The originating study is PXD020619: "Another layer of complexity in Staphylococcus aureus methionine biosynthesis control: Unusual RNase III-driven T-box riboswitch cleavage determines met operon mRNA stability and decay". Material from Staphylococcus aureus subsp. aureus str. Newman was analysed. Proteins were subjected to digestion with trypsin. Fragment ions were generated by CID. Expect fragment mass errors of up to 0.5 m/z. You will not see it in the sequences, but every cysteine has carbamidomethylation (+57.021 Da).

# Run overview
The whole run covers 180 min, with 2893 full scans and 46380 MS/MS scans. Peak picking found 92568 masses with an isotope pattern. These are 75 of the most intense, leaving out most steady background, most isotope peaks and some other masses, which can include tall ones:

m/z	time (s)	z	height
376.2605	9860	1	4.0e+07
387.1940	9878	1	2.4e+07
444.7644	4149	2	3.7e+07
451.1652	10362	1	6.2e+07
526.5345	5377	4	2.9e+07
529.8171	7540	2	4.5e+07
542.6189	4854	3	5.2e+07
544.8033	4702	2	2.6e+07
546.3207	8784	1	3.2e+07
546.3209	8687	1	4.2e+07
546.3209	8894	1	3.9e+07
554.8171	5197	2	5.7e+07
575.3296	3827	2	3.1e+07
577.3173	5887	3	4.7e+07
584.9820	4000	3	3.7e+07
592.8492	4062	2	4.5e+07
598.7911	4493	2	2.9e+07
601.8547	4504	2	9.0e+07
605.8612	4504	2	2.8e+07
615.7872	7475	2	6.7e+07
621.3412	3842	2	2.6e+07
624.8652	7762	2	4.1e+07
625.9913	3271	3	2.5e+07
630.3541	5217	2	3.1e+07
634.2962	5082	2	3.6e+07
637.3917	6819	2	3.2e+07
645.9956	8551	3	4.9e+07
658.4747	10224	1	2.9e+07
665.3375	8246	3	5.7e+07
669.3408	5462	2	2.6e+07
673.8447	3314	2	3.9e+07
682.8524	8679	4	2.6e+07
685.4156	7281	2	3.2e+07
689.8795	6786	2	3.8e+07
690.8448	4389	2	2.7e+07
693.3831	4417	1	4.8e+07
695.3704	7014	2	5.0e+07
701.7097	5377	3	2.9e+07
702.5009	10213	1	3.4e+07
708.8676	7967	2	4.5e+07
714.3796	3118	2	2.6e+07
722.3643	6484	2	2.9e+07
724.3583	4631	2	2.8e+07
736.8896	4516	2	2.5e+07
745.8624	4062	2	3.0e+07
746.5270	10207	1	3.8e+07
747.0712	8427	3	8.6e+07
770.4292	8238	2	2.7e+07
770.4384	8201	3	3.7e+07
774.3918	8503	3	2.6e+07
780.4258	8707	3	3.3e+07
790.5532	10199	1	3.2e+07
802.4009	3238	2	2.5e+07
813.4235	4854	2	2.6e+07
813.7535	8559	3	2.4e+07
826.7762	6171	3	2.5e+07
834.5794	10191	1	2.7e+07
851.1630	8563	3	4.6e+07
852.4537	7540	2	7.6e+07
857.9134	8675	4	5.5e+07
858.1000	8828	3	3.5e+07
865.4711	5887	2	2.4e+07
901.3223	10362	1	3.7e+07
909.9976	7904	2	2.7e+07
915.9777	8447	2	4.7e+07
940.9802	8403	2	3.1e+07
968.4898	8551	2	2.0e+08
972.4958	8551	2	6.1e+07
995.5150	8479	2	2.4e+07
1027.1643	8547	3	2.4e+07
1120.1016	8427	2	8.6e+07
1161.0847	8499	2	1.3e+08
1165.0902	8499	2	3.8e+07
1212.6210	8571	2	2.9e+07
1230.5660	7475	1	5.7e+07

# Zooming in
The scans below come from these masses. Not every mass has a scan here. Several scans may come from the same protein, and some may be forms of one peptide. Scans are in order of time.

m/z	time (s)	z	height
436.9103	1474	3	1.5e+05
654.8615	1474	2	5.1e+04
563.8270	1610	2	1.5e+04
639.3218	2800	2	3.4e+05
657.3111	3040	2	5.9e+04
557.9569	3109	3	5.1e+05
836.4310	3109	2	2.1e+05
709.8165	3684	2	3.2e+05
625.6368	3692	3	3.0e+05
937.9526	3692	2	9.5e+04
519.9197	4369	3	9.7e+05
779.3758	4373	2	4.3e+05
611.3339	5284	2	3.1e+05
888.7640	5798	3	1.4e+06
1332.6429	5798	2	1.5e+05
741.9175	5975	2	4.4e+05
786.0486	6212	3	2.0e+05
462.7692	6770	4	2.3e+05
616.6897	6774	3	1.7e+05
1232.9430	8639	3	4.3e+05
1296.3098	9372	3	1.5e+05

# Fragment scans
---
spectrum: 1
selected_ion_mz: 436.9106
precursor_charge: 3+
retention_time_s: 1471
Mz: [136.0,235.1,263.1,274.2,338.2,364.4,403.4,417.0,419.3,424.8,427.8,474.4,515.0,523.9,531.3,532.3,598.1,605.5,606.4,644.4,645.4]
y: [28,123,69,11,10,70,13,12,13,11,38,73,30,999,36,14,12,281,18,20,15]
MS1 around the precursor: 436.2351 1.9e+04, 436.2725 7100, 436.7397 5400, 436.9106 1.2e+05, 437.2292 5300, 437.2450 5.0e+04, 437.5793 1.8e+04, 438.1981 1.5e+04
Proposed peptide: VYVNKVEQTTK
Confidence in the match: firm
Source protein: Transcription termination/antitermination protein NusA (nusA, A0A0H3K8E2)
Ions assigned:
| m/z | ion |
|---|---|
| 474.4 | y8++ |
| 523.9 | y9++ |
| 605.5 | y10++ |
| 263.1 | b2 |
| 531.3 | b9++ |
| 235.1 | a2 |
| 136.0 | Imm-Y |

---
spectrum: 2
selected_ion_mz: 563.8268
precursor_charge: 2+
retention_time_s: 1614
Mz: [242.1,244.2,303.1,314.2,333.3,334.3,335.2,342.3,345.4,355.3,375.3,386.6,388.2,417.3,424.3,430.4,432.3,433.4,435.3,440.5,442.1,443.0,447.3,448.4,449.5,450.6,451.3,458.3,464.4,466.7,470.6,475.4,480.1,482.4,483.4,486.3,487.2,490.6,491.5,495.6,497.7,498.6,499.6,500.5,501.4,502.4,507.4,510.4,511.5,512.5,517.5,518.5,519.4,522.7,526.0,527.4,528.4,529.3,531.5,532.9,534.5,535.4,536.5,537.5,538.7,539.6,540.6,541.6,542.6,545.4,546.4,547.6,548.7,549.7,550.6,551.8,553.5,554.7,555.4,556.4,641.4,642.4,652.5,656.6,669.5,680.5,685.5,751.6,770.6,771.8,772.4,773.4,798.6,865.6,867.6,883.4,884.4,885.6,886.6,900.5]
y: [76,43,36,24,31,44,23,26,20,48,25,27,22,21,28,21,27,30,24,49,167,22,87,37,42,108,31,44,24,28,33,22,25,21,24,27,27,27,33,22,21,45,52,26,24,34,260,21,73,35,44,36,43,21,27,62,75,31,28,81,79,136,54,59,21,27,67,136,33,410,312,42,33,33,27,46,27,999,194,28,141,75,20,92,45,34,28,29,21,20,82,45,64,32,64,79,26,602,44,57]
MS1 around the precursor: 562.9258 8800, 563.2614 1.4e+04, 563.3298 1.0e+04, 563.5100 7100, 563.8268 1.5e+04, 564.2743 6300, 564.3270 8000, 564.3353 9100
Proposed peptide: LKSELNPTPK
Confidence in the match: firm
Source protein: DNA gyrase subunit B (gyrB, P0A0K8)
Ions assigned:
| m/z | ion |
|---|---|
| 244.2 | y2 |
| 442.1 | y4 |
| 885.6 | y8 |
| 507.4 | y9++ |
| 242.1 | b2 |
| 458.3 | b4 |
| 883.4 | b8 |
| 554.7 | prec-H2O++ |
| 443.0 | y4 isotope |
| 884.4 | b8 isotope |
| 886.6 | y8 isotope |

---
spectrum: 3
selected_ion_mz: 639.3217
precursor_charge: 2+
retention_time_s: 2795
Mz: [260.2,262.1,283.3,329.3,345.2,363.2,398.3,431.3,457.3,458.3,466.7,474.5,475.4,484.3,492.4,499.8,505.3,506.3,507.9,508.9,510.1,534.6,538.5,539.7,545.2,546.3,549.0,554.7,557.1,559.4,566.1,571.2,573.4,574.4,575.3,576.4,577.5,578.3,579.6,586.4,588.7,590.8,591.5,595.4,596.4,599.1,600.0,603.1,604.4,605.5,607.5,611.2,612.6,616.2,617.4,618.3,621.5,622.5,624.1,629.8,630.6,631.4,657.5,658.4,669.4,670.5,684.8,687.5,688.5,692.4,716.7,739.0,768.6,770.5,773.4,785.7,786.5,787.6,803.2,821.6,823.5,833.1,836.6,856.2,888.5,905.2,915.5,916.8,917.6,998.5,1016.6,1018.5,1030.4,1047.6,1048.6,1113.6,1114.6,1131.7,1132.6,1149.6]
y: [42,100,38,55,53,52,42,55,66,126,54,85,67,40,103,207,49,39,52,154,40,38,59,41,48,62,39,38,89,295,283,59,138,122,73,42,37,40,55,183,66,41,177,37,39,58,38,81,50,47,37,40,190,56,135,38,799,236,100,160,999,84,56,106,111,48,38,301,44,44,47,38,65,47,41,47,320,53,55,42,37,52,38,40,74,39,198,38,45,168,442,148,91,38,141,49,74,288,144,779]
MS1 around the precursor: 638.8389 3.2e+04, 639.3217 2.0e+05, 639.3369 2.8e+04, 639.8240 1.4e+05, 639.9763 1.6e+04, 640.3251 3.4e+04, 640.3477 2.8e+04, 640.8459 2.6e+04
Proposed peptide: no peptide assigned

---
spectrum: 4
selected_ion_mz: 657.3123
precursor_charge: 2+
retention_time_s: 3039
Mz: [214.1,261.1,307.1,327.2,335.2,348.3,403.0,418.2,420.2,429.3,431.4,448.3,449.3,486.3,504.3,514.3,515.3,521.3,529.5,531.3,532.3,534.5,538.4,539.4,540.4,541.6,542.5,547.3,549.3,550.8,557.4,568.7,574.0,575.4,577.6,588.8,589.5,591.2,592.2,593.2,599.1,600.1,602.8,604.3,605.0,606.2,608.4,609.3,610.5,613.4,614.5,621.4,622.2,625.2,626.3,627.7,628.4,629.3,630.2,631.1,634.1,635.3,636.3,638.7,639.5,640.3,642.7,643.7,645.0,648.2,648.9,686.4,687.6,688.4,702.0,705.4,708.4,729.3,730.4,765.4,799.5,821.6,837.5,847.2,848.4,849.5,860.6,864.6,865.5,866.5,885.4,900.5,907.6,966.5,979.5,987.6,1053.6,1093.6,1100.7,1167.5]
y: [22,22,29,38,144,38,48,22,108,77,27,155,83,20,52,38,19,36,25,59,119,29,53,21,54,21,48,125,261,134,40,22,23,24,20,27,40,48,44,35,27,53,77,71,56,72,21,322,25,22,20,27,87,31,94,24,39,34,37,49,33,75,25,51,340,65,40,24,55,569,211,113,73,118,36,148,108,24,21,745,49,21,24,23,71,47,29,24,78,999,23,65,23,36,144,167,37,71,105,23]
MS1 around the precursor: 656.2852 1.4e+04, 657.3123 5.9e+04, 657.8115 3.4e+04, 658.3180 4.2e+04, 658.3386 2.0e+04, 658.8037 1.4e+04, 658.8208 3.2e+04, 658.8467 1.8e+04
Proposed peptide: GYNITGVCTSNK
Confidence in the match: firm
Source protein: Ribose-5-phosphate isomerase A (rpiA, P66694)
Ions assigned:
| m/z | ion |
|---|---|
| 261.1 | y2 |
| 348.3 | y3 |
| 449.3 | y4 |
| 609.3 | y5 |
| 708.4 | y6 |
| 765.4 | y7 |
| 866.5 | y8 |
| 979.5 | y9 |
| 1093.6 | y10 |
| 547.3 | y10++ |
| 335.2 | b3 |
| 448.3 | b4 |
| 549.3 | b5 |
| 705.4 | b7 |
| 865.5 | b8 |
| 966.5 | b9 |
| 1053.6 | b10 |
| 1167.5 | b11 |
| 531.3 | b5-H2O |
| 532.3 | b5-NH3 |
| 688.4 | b7-NH3 |
| 307.1 | a3 |
| 420.2 | a4 |
| 521.3 | a5 |
| 648.2 | prec-H2O++ |
| 610.5 | y5 isotope |

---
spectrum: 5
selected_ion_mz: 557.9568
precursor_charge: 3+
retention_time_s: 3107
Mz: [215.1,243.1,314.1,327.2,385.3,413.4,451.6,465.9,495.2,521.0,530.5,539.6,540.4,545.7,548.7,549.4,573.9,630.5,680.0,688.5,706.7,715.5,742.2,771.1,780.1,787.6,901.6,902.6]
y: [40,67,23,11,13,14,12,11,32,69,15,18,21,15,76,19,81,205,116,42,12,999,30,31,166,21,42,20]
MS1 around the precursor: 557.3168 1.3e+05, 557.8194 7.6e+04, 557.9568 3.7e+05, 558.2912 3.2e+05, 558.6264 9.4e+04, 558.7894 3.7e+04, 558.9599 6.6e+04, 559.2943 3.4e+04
Proposed peptide: IEAVLSEAERSPNEK
Confidence in the match: firm
Source protein: Transcription termination/antitermination protein NusA (nusA, A0A0H3K8E2)
Ions assigned:
| m/z | ion |
|---|---|
| 573.9 | y10++ |
| 630.5 | y11++ |
| 680.0 | y12++ |
| 715.5 | y13++ |
| 780.1 | y14++ |
| 243.1 | b2 |
| 314.1 | b3 |
| 742.2 | b7 |
| 771.1 | y14-H2O++ |
| 215.1 | a2 |

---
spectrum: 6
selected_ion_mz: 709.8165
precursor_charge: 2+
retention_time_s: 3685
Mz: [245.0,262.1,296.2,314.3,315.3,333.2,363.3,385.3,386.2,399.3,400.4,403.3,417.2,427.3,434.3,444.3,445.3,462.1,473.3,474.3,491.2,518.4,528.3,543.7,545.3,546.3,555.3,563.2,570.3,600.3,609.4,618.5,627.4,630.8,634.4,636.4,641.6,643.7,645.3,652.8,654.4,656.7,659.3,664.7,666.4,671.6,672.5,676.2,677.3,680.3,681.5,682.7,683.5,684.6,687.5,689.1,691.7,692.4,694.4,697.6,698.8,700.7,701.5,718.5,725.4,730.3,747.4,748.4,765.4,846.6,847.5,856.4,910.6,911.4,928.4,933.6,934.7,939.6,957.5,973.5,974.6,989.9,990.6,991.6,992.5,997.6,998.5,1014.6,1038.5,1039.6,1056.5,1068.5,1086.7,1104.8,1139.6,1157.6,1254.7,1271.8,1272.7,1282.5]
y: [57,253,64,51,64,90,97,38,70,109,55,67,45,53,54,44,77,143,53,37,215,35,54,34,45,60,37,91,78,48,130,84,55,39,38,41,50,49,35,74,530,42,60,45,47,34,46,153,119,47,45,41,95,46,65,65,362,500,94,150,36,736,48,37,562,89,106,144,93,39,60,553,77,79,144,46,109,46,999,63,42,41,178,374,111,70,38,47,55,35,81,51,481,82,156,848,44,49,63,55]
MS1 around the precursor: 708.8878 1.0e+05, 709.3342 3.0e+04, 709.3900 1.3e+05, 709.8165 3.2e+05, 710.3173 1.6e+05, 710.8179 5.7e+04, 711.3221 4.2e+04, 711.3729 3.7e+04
Proposed peptide: FNAETMAYQTDK
Confidence in the match: firm
Source protein: Haloacid dehalogenase-like hydrolase (NWMN_2054, A0A0H3K9Q4)
Ions assigned:
| m/z | ion |
|---|---|
| 363.3 | y3 |
| 491.2 | y4 |
| 654.4 | y5 |
| 725.4 | y6 |
| 856.4 | y7 |
| 957.5 | y8 |
| 1086.7 | y9 |
| 1157.6 | y10 |
| 333.2 | b3 |
| 462.1 | b4 |
| 563.2 | b5 |
| 694.4 | b6 |
| 765.4 | b7 |
| 928.4 | b8 |
| 1056.5 | b9 |
| 1272.7 | b11 |
| 473.3 | y4-H2O |
| 1068.5 | y9-H2O |
| 444.3 | b4-H2O |
| 545.3 | b5-H2O |
| 546.3 | b5-NH3 |
| 747.4 | b7-H2O |
| 748.4 | b7-NH3 |
| 911.4 | b8-NH3 |
| 1038.5 | b9-H2O |
| 434.3 | a4 |
| 262.1 | y2 or b2 |
| 700.7 | prec-H2O++ |
| 1039.6 | b9-H2O isotope |

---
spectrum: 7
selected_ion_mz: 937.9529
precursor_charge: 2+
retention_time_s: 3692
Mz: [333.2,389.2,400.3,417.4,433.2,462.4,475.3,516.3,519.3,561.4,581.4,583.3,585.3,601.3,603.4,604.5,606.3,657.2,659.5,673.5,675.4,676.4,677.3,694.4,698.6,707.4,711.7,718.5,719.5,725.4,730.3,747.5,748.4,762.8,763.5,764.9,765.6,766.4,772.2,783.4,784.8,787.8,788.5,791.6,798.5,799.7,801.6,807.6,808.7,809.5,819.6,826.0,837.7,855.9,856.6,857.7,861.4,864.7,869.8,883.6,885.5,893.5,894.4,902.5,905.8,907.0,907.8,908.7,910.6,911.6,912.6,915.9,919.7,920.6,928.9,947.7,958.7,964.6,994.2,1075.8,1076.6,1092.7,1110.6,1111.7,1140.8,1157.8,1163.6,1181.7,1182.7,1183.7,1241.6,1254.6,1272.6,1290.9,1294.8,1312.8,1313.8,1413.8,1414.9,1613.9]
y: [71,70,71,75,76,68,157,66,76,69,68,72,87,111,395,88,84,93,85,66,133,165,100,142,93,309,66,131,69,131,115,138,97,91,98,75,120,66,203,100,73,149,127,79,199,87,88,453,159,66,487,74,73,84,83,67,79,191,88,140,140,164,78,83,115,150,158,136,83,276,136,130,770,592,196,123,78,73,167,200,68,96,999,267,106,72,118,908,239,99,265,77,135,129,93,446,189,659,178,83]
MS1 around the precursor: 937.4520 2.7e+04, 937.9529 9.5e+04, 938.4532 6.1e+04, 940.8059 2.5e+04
Against scan 6, the neutral mass is about 456.27 Da heavier. The peaks in common include scan 6's b3, b4, b6 and b11. Shifted by that mass: that scan's y3 to 819.6 (y8 here), y4 to 947.7 (y9 here), y5 to 1110.6 (y10 here), y6 to 1181.7 (y11 here), y7 to 1312.8 (y12 here).
Proposed peptide: FNAETMAYQTDKGTGIK
Confidence in the match: firm
Source protein: Haloacid dehalogenase-like hydrolase (NWMN_2054, A0A0H3K9Q4)
Ions assigned:
| m/z | ion |
|---|---|
| 475.3 | y5 |
| 603.4 | y6 |
| 718.5 | y7 |
| 819.6 | y8 |
| 947.7 | y9 |
| 1110.6 | y10 |
| 1181.7 | y11 |
| 1312.8 | y12 |
| 1413.8 | y13 |
| 707.4 | y13++ |
| 772.2 | y14++ |
| 1613.9 | y15 |
| 807.6 | y15++ |
| 864.7 | y16++ |
| 333.2 | b3 |
| 462.4 | b4 |
| 694.4 | b6 |
| 1272.6 | b11 |
| 400.3 | y4-H2O |
| 676.4 | b6-H2O |
| 1254.6 | b11-H2O |
| 928.9 | prec-H2O++ |
| 604.5 | y6 isotope |
| 719.5 | y7 isotope |
| 1111.7 | y10 isotope |
| 1182.7 | y11 isotope |
| 1313.8 | y12 isotope |
| 1414.9 | y13 isotope |

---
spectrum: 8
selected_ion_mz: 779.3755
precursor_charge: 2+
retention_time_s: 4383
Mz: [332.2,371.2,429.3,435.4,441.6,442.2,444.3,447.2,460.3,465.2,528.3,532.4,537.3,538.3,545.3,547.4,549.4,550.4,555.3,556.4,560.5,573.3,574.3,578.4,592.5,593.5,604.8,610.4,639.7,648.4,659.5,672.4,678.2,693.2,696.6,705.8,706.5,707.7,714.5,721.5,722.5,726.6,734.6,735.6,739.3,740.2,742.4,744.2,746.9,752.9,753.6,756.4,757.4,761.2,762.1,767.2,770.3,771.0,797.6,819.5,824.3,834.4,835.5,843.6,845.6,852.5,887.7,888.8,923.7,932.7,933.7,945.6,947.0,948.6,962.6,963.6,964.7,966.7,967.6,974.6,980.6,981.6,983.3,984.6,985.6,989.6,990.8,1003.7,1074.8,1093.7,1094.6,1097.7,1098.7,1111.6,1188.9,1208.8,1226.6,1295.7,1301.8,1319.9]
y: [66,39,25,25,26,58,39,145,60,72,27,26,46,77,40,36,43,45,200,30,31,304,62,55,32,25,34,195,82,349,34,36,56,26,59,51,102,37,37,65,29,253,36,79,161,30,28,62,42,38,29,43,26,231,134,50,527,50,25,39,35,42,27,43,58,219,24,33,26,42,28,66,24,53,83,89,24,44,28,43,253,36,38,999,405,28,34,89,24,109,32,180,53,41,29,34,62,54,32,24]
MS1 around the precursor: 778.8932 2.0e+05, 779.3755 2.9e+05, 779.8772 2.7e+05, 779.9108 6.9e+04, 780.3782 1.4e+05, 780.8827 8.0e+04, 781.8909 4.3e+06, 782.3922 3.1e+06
Proposed peptide: FDSDIQLEYN[+0.9840]GKK
Confidence in the match: firm
Source protein: Phosphocarrier protein HPr (ptsH, P0A0E3)
Ions assigned:
| m/z | ion |
|---|---|
| 610.4 | y5 |
| 739.3 | y6 |
| 852.5 | y7 |
| 980.6 | y8 |
| 1093.7 | y9 |
| 1208.8 | y10 |
| 1295.7 | y11 |
| 648.4 | y11++ |
| 465.2 | b4 |
| 578.4 | b5 |
| 819.5 | b7 |
| 948.6 | b8 |
| 1111.6 | b9 |
| 1226.6 | b10 |
| 429.3 | y4-H2O |
| 721.5 | y6-H2O |
| 962.6 | y8-H2O |
| 963.6 | y8-NH3 |
| 550.4 | a5 |
| 447.2 | b4-H2O or y4 |
| 770.3 | prec-H2O++ |
| 722.5 | y6-H2O isotope |
| 740.2 | y6 isotope |
| 964.7 | y8-NH3 isotope |
| 981.6 | y8 isotope |
| 1094.6 | y9 isotope |

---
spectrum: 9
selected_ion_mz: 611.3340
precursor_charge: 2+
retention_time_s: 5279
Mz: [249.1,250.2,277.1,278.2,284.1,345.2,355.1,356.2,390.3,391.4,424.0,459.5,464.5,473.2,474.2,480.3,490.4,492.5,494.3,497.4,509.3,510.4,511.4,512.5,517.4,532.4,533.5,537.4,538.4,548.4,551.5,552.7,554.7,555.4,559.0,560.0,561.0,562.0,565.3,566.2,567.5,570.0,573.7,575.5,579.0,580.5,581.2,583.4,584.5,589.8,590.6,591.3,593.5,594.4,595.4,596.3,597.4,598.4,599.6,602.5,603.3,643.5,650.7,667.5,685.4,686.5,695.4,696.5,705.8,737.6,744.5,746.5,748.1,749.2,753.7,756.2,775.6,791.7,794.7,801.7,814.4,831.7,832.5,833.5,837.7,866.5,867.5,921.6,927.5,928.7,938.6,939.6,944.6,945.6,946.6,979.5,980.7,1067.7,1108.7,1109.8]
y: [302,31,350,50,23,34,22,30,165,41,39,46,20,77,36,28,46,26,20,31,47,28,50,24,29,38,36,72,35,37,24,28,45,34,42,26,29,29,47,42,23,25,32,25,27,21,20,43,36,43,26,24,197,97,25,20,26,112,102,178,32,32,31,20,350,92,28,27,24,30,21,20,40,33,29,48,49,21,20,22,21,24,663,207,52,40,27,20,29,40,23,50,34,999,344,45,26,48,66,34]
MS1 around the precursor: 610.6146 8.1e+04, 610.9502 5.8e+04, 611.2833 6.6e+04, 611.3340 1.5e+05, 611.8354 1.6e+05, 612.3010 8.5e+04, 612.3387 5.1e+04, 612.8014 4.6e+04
Proposed peptide: IYLFSSNLEK[+8.0142]
Confidence in the match: firm
Source protein: Haloacid dehalogenase-like hydrolase (NWMN_2054, A0A0H3K9Q4)
Ions assigned:
| m/z | ion |
|---|---|
| 511.4 | y4 |
| 598.4 | y5 |
| 685.4 | y6 |
| 832.5 | y7 |
| 945.6 | y8 |
| 1108.7 | y9 |
| 277.1 | b2 |
| 390.3 | b3 |
| 537.4 | b4 |
| 938.6 | b8 |
| 1067.7 | b9 |
| 494.3 | y4-NH3 |
| 667.5 | y6-H2O |
| 927.5 | y8-H2O |
| 921.6 | b8-NH3 |
| 249.1 | a2 |
| 509.3 | a4 |
| 602.5 | prec-H2O++ |
| 391.4 | b3 isotope |
| 538.4 | b4 isotope |
| 686.5 | y6 isotope |
| 833.5 | y7 isotope |
| 946.6 | y8 isotope |
| 1109.8 | y9 isotope |

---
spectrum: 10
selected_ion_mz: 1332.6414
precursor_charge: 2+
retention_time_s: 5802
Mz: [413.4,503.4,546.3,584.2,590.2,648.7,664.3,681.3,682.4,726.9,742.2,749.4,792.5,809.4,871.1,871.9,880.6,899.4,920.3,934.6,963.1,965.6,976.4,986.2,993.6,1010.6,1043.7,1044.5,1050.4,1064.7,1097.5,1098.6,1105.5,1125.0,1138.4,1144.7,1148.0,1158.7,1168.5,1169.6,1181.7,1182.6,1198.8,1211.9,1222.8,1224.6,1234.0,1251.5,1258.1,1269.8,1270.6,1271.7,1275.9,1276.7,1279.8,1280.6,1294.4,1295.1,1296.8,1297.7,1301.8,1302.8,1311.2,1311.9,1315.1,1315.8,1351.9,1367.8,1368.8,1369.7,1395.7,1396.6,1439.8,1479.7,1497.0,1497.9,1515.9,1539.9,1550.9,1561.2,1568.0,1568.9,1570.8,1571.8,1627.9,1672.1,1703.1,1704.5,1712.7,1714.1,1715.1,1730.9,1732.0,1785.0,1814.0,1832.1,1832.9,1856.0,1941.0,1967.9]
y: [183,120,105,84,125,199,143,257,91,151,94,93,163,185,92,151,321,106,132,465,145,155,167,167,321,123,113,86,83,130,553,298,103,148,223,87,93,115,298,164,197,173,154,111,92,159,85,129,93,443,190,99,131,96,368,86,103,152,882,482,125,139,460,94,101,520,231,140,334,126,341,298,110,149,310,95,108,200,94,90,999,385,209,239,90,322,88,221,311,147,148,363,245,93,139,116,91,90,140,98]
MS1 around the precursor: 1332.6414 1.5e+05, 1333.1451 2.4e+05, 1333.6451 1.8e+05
Proposed peptide: NARPEIQALTSDVTAYTNEEDGAAK
Confidence in the match: firm
Source protein: Haloacid dehalogenase-like hydrolase (NWMN_2054, A0A0H3K9Q4)
Ions assigned:
| m/z | ion |
|---|---|
| 590.2 | y6 |
| 934.6 | y9 |
| 1097.5 | y10 |
| 1168.5 | y11 |
| 1269.8 | y12 |
| 1368.8 | y13 |
| 1570.8 | y15 |
| 1672.1 | y16 |
| 1785.0 | y17 |
| 1856.0 | y18 |
| 1275.9 | y24++ |
| 681.3 | b6 |
| 809.4 | b7 |
| 880.6 | b8 |
| 993.6 | b9 |
| 1181.7 | b11 |
| 1296.8 | b12 |
| 1395.7 | b13 |
| 1497.0 | b14 |
| 1568.0 | b15 |
| 1730.9 | b16 |
| 1832.1 | b17 |
| 664.3 | b6-NH3 |
| 792.5 | b7-NH3 |
| 1279.8 | b12-NH3 |
| 1550.9 | b15-NH3 |
| 1814.0 | b17-H2O |
| 965.6 | a9 |
| 682.4 | b6 isotope |
| 1098.6 | y10 isotope |
| 1169.6 | y11 isotope |
| 1182.6 | b11 isotope |
| 1270.6 | y12 isotope |
| 1280.6 | b12-NH3 isotope |
| 1297.7 | b12 isotope |
| 1369.7 | y13 isotope |
| 1396.6 | b13 isotope |
| 1497.9 | b14 isotope |
| 1568.9 | b15 isotope |
| 1571.8 | y15 isotope |
| 1732.0 | b16 isotope |
| 1832.9 | b17 isotope |

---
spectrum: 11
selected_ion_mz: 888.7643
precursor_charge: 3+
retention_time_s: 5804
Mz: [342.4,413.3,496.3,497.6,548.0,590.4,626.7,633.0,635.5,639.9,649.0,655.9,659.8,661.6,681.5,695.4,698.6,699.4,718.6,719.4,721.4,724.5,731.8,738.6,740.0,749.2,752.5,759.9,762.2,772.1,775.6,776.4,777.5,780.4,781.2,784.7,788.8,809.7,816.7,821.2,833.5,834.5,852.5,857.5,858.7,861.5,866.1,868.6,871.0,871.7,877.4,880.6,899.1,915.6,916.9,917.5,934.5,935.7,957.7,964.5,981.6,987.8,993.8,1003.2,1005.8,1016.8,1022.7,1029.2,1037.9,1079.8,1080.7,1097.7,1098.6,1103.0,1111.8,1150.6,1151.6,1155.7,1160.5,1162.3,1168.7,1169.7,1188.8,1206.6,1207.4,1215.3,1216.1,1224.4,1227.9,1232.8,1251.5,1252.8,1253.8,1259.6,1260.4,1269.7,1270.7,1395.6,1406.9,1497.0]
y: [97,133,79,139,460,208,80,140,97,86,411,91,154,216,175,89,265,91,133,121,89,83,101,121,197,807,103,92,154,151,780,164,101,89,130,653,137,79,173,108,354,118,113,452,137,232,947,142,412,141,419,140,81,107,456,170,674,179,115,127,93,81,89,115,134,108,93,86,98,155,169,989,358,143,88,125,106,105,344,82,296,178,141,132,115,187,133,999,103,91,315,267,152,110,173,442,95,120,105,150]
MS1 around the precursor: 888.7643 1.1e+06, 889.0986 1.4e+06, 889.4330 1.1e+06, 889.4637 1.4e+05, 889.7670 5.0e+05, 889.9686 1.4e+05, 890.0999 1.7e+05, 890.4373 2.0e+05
The same neutral mass as scan 10, in a different charge state and at about the same time. The peaks in common include that scan's b6, b7, b8, y6, y9, y10, y11 and y12.
Proposed peptide: NARPEIQALTSDVTAYTNEEDGAAK
Confidence in the match: firm
Source protein: Haloacid dehalogenase-like hydrolase (NWMN_2054, A0A0H3K9Q4)
Ions assigned:
| m/z | ion |
|---|---|
| 590.4 | y6 |
| 719.4 | y7 |
| 833.5 | y8 |
| 934.5 | y9 |
| 1097.7 | y10 |
| 1168.7 | y11 |
| 1269.7 | y12 |
| 635.5 | y12++ |
| 1162.3 | y22++ |
| 342.4 | b3 |
| 681.5 | b6 |
| 809.7 | b7 |
| 880.6 | b8 |
| 497.6 | b9++ |
| 548.0 | b10++ |
| 649.0 | b12++ |
| 698.6 | b13++ |
| 749.2 | b14++ |
| 784.7 | b15++ |
| 866.1 | b16++ |
| 916.9 | b17++ |
| 1160.5 | b21++ |
| 1188.8 | b22++ |
| 1224.4 | b23++ |
| 917.5 | y9-NH3 |
| 1150.6 | y11-H2O |
| 775.6 | b15-H2O++ |
| 1029.2 | b19-H2O++ |
| 834.5 | y8 isotope |
| 935.7 | y9 isotope |
| 1098.6 | y10 isotope |
| 1169.7 | y11 isotope |
| 1270.7 | y12 isotope |

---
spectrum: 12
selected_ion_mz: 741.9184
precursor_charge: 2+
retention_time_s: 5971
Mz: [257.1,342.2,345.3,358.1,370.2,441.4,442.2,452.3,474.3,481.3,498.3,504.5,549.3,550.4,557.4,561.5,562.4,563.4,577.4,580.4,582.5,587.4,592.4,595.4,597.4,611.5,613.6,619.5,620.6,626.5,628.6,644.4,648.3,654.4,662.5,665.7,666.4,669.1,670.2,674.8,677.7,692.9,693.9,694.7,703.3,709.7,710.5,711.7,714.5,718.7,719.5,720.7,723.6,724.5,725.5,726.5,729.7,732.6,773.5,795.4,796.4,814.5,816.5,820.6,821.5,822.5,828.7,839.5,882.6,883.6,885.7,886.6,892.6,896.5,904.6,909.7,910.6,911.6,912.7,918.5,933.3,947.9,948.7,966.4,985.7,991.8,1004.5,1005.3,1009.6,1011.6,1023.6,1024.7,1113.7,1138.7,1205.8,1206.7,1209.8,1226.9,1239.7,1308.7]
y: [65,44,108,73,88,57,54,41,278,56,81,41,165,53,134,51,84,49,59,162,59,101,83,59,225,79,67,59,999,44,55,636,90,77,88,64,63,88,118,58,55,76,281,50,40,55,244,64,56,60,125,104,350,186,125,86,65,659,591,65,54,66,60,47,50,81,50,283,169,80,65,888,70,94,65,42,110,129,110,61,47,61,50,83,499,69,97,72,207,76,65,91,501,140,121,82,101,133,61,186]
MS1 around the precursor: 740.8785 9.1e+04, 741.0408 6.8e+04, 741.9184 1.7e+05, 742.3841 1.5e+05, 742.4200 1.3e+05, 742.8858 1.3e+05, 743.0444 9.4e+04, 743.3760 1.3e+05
Proposed peptide: AGQIQVLEGLEAVR
Confidence in the match: firm
Source protein: DNA gyrase subunit B (gyrB, P0A0K8)
Ions assigned:
| m/z | ion |
|---|---|
| 345.3 | y3 |
| 474.3 | y4 |
| 587.4 | y5 |
| 644.4 | y6 |
| 773.5 | y7 |
| 886.6 | y8 |
| 985.7 | y9 |
| 1113.7 | y10 |
| 557.4 | y10++ |
| 1226.9 | y11 |
| 257.1 | b3 |
| 370.2 | b4 |
| 498.3 | b5 |
| 597.4 | b6 |
| 710.5 | b7 |
| 839.5 | b8 |
| 896.5 | b9 |
| 1009.6 | b10 |
| 1138.7 | b11 |
| 1308.7 | b13 |
| 626.5 | y6-H2O |
| 669.1 | y12-H2O++ |
| 481.3 | b5-NH3 |
| 580.4 | b6-NH3 |
| 821.5 | b8-H2O |
| 822.5 | b8-NH3 |
| 342.2 | a4 |
| 1209.8 | b12 or y11-NH3 |
| 732.6 | prec-H2O++ |
| 711.7 | b7 isotope |

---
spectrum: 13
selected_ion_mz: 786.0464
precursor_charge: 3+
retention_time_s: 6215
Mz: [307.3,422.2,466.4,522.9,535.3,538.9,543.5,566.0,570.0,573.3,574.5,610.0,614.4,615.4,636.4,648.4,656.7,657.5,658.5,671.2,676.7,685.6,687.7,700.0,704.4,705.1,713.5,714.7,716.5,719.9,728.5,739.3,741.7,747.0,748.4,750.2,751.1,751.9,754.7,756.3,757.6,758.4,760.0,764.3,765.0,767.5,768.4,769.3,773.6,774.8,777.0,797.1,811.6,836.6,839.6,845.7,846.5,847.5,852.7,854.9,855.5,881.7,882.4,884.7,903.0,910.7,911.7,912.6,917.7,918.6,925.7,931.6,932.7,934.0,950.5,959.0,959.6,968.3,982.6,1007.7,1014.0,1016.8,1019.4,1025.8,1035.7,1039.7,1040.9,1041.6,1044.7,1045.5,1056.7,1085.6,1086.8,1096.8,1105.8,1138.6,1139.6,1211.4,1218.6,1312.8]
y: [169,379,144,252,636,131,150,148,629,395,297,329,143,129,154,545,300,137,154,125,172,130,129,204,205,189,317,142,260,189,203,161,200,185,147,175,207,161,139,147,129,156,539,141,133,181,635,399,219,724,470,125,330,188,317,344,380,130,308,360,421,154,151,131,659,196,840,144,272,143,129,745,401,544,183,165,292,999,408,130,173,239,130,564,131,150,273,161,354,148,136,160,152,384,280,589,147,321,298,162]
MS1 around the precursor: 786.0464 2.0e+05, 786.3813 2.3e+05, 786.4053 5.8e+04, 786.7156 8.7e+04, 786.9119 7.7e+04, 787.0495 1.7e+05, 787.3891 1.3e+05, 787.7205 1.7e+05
Proposed peptide: RVNEDVAFITDNGNYILDCK
Confidence in the match: firm
Source protein: Ribose-5-phosphate isomerase A (rpiA, P66694)
Ions assigned:
| m/z | ion |
|---|---|
| 307.3 | y2 |
| 422.2 | y3 |
| 535.3 | y4 |
| 648.4 | y5 |
| 811.6 | y6 |
| 925.7 | y7 |
| 982.6 | y8 |
| 1312.8 | y11 |
| 656.7 | y11++ |
| 614.4 | b5 |
| 931.6 | b8 |
| 466.4 | b8++ |
| 1044.7 | b9 |
| 522.9 | b9++ |
| 573.3 | b10++ |
| 716.5 | b13++ |
| 773.6 | b14++ |
| 854.9 | b15++ |
| 911.7 | b16++ |
| 968.3 | b17++ |
| 1025.8 | b18++ |
| 1105.8 | b19++ |
| 713.5 | y12++ or b6 |
| 932.7 | b8 isotope |
| 1045.5 | b9 isotope |

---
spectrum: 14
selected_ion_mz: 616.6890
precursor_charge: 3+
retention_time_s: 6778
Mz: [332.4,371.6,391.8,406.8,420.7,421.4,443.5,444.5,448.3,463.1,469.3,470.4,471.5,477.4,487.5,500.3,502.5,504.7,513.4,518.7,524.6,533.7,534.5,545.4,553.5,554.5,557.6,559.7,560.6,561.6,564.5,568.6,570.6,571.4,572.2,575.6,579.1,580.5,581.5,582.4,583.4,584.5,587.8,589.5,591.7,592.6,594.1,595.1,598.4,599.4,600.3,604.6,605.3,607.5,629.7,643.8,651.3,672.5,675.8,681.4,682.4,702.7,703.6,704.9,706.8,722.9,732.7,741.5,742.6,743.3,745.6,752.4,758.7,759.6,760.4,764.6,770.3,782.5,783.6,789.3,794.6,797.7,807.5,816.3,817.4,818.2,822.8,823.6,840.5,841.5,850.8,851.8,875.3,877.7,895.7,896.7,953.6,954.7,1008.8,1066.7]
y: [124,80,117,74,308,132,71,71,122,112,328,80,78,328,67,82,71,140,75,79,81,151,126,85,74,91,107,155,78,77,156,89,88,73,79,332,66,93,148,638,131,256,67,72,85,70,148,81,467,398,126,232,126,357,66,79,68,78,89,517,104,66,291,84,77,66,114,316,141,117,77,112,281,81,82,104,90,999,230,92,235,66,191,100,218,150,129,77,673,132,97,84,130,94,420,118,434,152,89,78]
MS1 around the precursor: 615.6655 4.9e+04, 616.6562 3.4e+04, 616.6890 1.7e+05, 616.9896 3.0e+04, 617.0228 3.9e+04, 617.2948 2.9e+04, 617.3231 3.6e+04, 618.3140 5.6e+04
Proposed peptide: MGRPAVEVILTVLHAGGK
Confidence in the match: firm
Source protein: DNA gyrase subunit B (gyrB, P0A0K8)
Ions assigned:
| m/z | ion |
|---|---|
| 332.4 | y4 |
| 469.3 | y5 |
| 582.4 | y6 |
| 681.4 | y7 |
| 782.5 | y8 |
| 895.7 | y9 |
| 448.3 | y9++ |
| 1008.8 | y10 |
| 554.5 | y11++ |
| 752.4 | y15++ |
| 513.4 | b5 |
| 741.5 | b7 |
| 840.5 | b8 |
| 420.7 | b8++ |
| 953.6 | b9 |
| 477.4 | b9++ |
| 1066.7 | b10 |
| 794.6 | b15++ |
| 575.6 | b11-H2O++ |
| 470.4 | y5 isotope |
| 583.4 | y6 isotope |
| 682.4 | y7 isotope |
| 742.6 | b7 isotope |
| 783.6 | y8 isotope |
| 841.5 | b8 isotope |
| 896.7 | y9 isotope |
| 954.7 | b9 isotope |

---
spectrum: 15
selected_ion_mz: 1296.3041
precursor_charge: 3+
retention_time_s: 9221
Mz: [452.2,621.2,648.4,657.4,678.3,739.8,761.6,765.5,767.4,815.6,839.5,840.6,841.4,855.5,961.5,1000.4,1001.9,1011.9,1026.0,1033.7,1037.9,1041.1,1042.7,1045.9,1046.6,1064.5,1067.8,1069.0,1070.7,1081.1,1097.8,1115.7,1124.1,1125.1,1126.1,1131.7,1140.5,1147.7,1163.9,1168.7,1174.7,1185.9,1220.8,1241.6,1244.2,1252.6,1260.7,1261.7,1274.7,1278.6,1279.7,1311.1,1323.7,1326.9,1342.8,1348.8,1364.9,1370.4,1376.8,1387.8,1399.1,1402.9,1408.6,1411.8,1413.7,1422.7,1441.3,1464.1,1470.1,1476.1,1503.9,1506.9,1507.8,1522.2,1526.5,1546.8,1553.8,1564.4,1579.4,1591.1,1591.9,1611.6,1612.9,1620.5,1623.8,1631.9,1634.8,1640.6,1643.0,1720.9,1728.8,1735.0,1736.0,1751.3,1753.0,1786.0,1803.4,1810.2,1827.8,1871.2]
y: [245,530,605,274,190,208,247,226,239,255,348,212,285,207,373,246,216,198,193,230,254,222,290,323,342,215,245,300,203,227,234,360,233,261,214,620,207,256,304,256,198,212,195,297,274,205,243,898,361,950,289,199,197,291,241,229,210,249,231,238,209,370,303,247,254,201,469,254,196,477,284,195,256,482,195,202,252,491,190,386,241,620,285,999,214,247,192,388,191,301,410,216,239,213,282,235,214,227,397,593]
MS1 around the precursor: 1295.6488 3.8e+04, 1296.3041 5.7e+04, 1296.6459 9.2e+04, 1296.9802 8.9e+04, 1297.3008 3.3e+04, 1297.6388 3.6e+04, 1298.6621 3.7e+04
Proposed peptide: SIMGVMSLGVGKDAEITIYADGSDESDAIQ[+0.9840]AISDVLSK
Confidence in the match: fair
Source protein: Phosphocarrier protein HPr (ptsH, P0A0E3), if the peptide is right
Ions assigned:
| m/z | ion |
|---|---|
| 648.4 | y6 |
| 761.6 | y7 |
| 961.5 | y9 |
| 1260.7 | y12 |
| 1634.8 | y32++ |
| 1464.1 | b29++ |
| 1620.5 | b32++ |
| 1827.8 | b36++ |
| 1871.2 | b37++ |
| 1786.0 | b18-NH3 |
| 1067.8 | b21-H2O++ |

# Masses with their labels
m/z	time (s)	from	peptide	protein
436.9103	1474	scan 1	VYVNKVEQTTK	nusA
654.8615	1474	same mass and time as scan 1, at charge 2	VYVNKVEQTTK	nusA
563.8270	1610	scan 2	LKSELNPTPK	gyrB
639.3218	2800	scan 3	unknown	-
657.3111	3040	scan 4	GYNITGVCTSNK	rpiA
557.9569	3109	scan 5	IEAVLSEAERSPNEK	nusA
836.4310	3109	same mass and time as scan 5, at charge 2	IEAVLSEAERSPNEK	nusA
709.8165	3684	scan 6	FNAETMAYQTDK	Haloacid dehalogenase-like hydrolase (A0A0H3K9Q4)
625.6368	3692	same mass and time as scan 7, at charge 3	FNAETMAYQTDKGTGIK	Haloacid dehalogenase-like hydrolase (A0A0H3K9Q4)
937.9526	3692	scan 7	FNAETMAYQTDKGTGIK	Haloacid dehalogenase-like hydrolase (A0A0H3K9Q4)
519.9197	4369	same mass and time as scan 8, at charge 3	FDSDIQLEYN[+0.9840]GKK	ptsH
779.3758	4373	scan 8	FDSDIQLEYN[+0.9840]GKK	ptsH
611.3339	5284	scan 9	IYLFSSNLEK[+8.0142]	Haloacid dehalogenase-like hydrolase (A0A0H3K9Q4)
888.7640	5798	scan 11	NARPEIQALTSDVTAYTNEEDGAAK	Haloacid dehalogenase-like hydrolase (A0A0H3K9Q4)
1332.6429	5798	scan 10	NARPEIQALTSDVTAYTNEEDGAAK	Haloacid dehalogenase-like hydrolase (A0A0H3K9Q4)
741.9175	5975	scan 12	AGQIQVLEGLEAVR	gyrB
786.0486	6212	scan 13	RVNEDVAFITDNGNYILDCK	rpiA
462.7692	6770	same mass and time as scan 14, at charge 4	MGRPAVEVILTVLHAGGK	gyrB
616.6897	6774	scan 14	MGRPAVEVILTVLHAGGK	gyrB
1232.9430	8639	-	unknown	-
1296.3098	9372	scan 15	SIMGVMSLGVGKDAEITIYADGSDESDAIQ[+0.9840]AISDVLSK (uncertain)	ptsH, if the peptide is right

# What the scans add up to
- Scans 1 and 5: 2 peptides of Transcription termination/antitermination protein NusA (nusA, A0A0H3K8E2). These scans cover residues 158-172 and 181-191 of its 391 residues.
- Scans 2, 12 and 14: 3 peptides of DNA gyrase subunit B (gyrB, P0A0K8). These scans cover residues 16-29, 94-111 and 565-574 of its 644 residues.
- Scans 4 and 13: 2 peptides of Ribose-5-phosphate isomerase A (rpiA, P66694). These scans cover residues 48-59 and 163-182 of its 228 residues.
- Scans 6, 7, 9, 10 and 11: 4 peptides of Haloacid dehalogenase-like hydrolase (NWMN_2054, A0A0H3K9Q4). These scans cover residues 165-174, 199-215 and 252-276 of its 285 residues.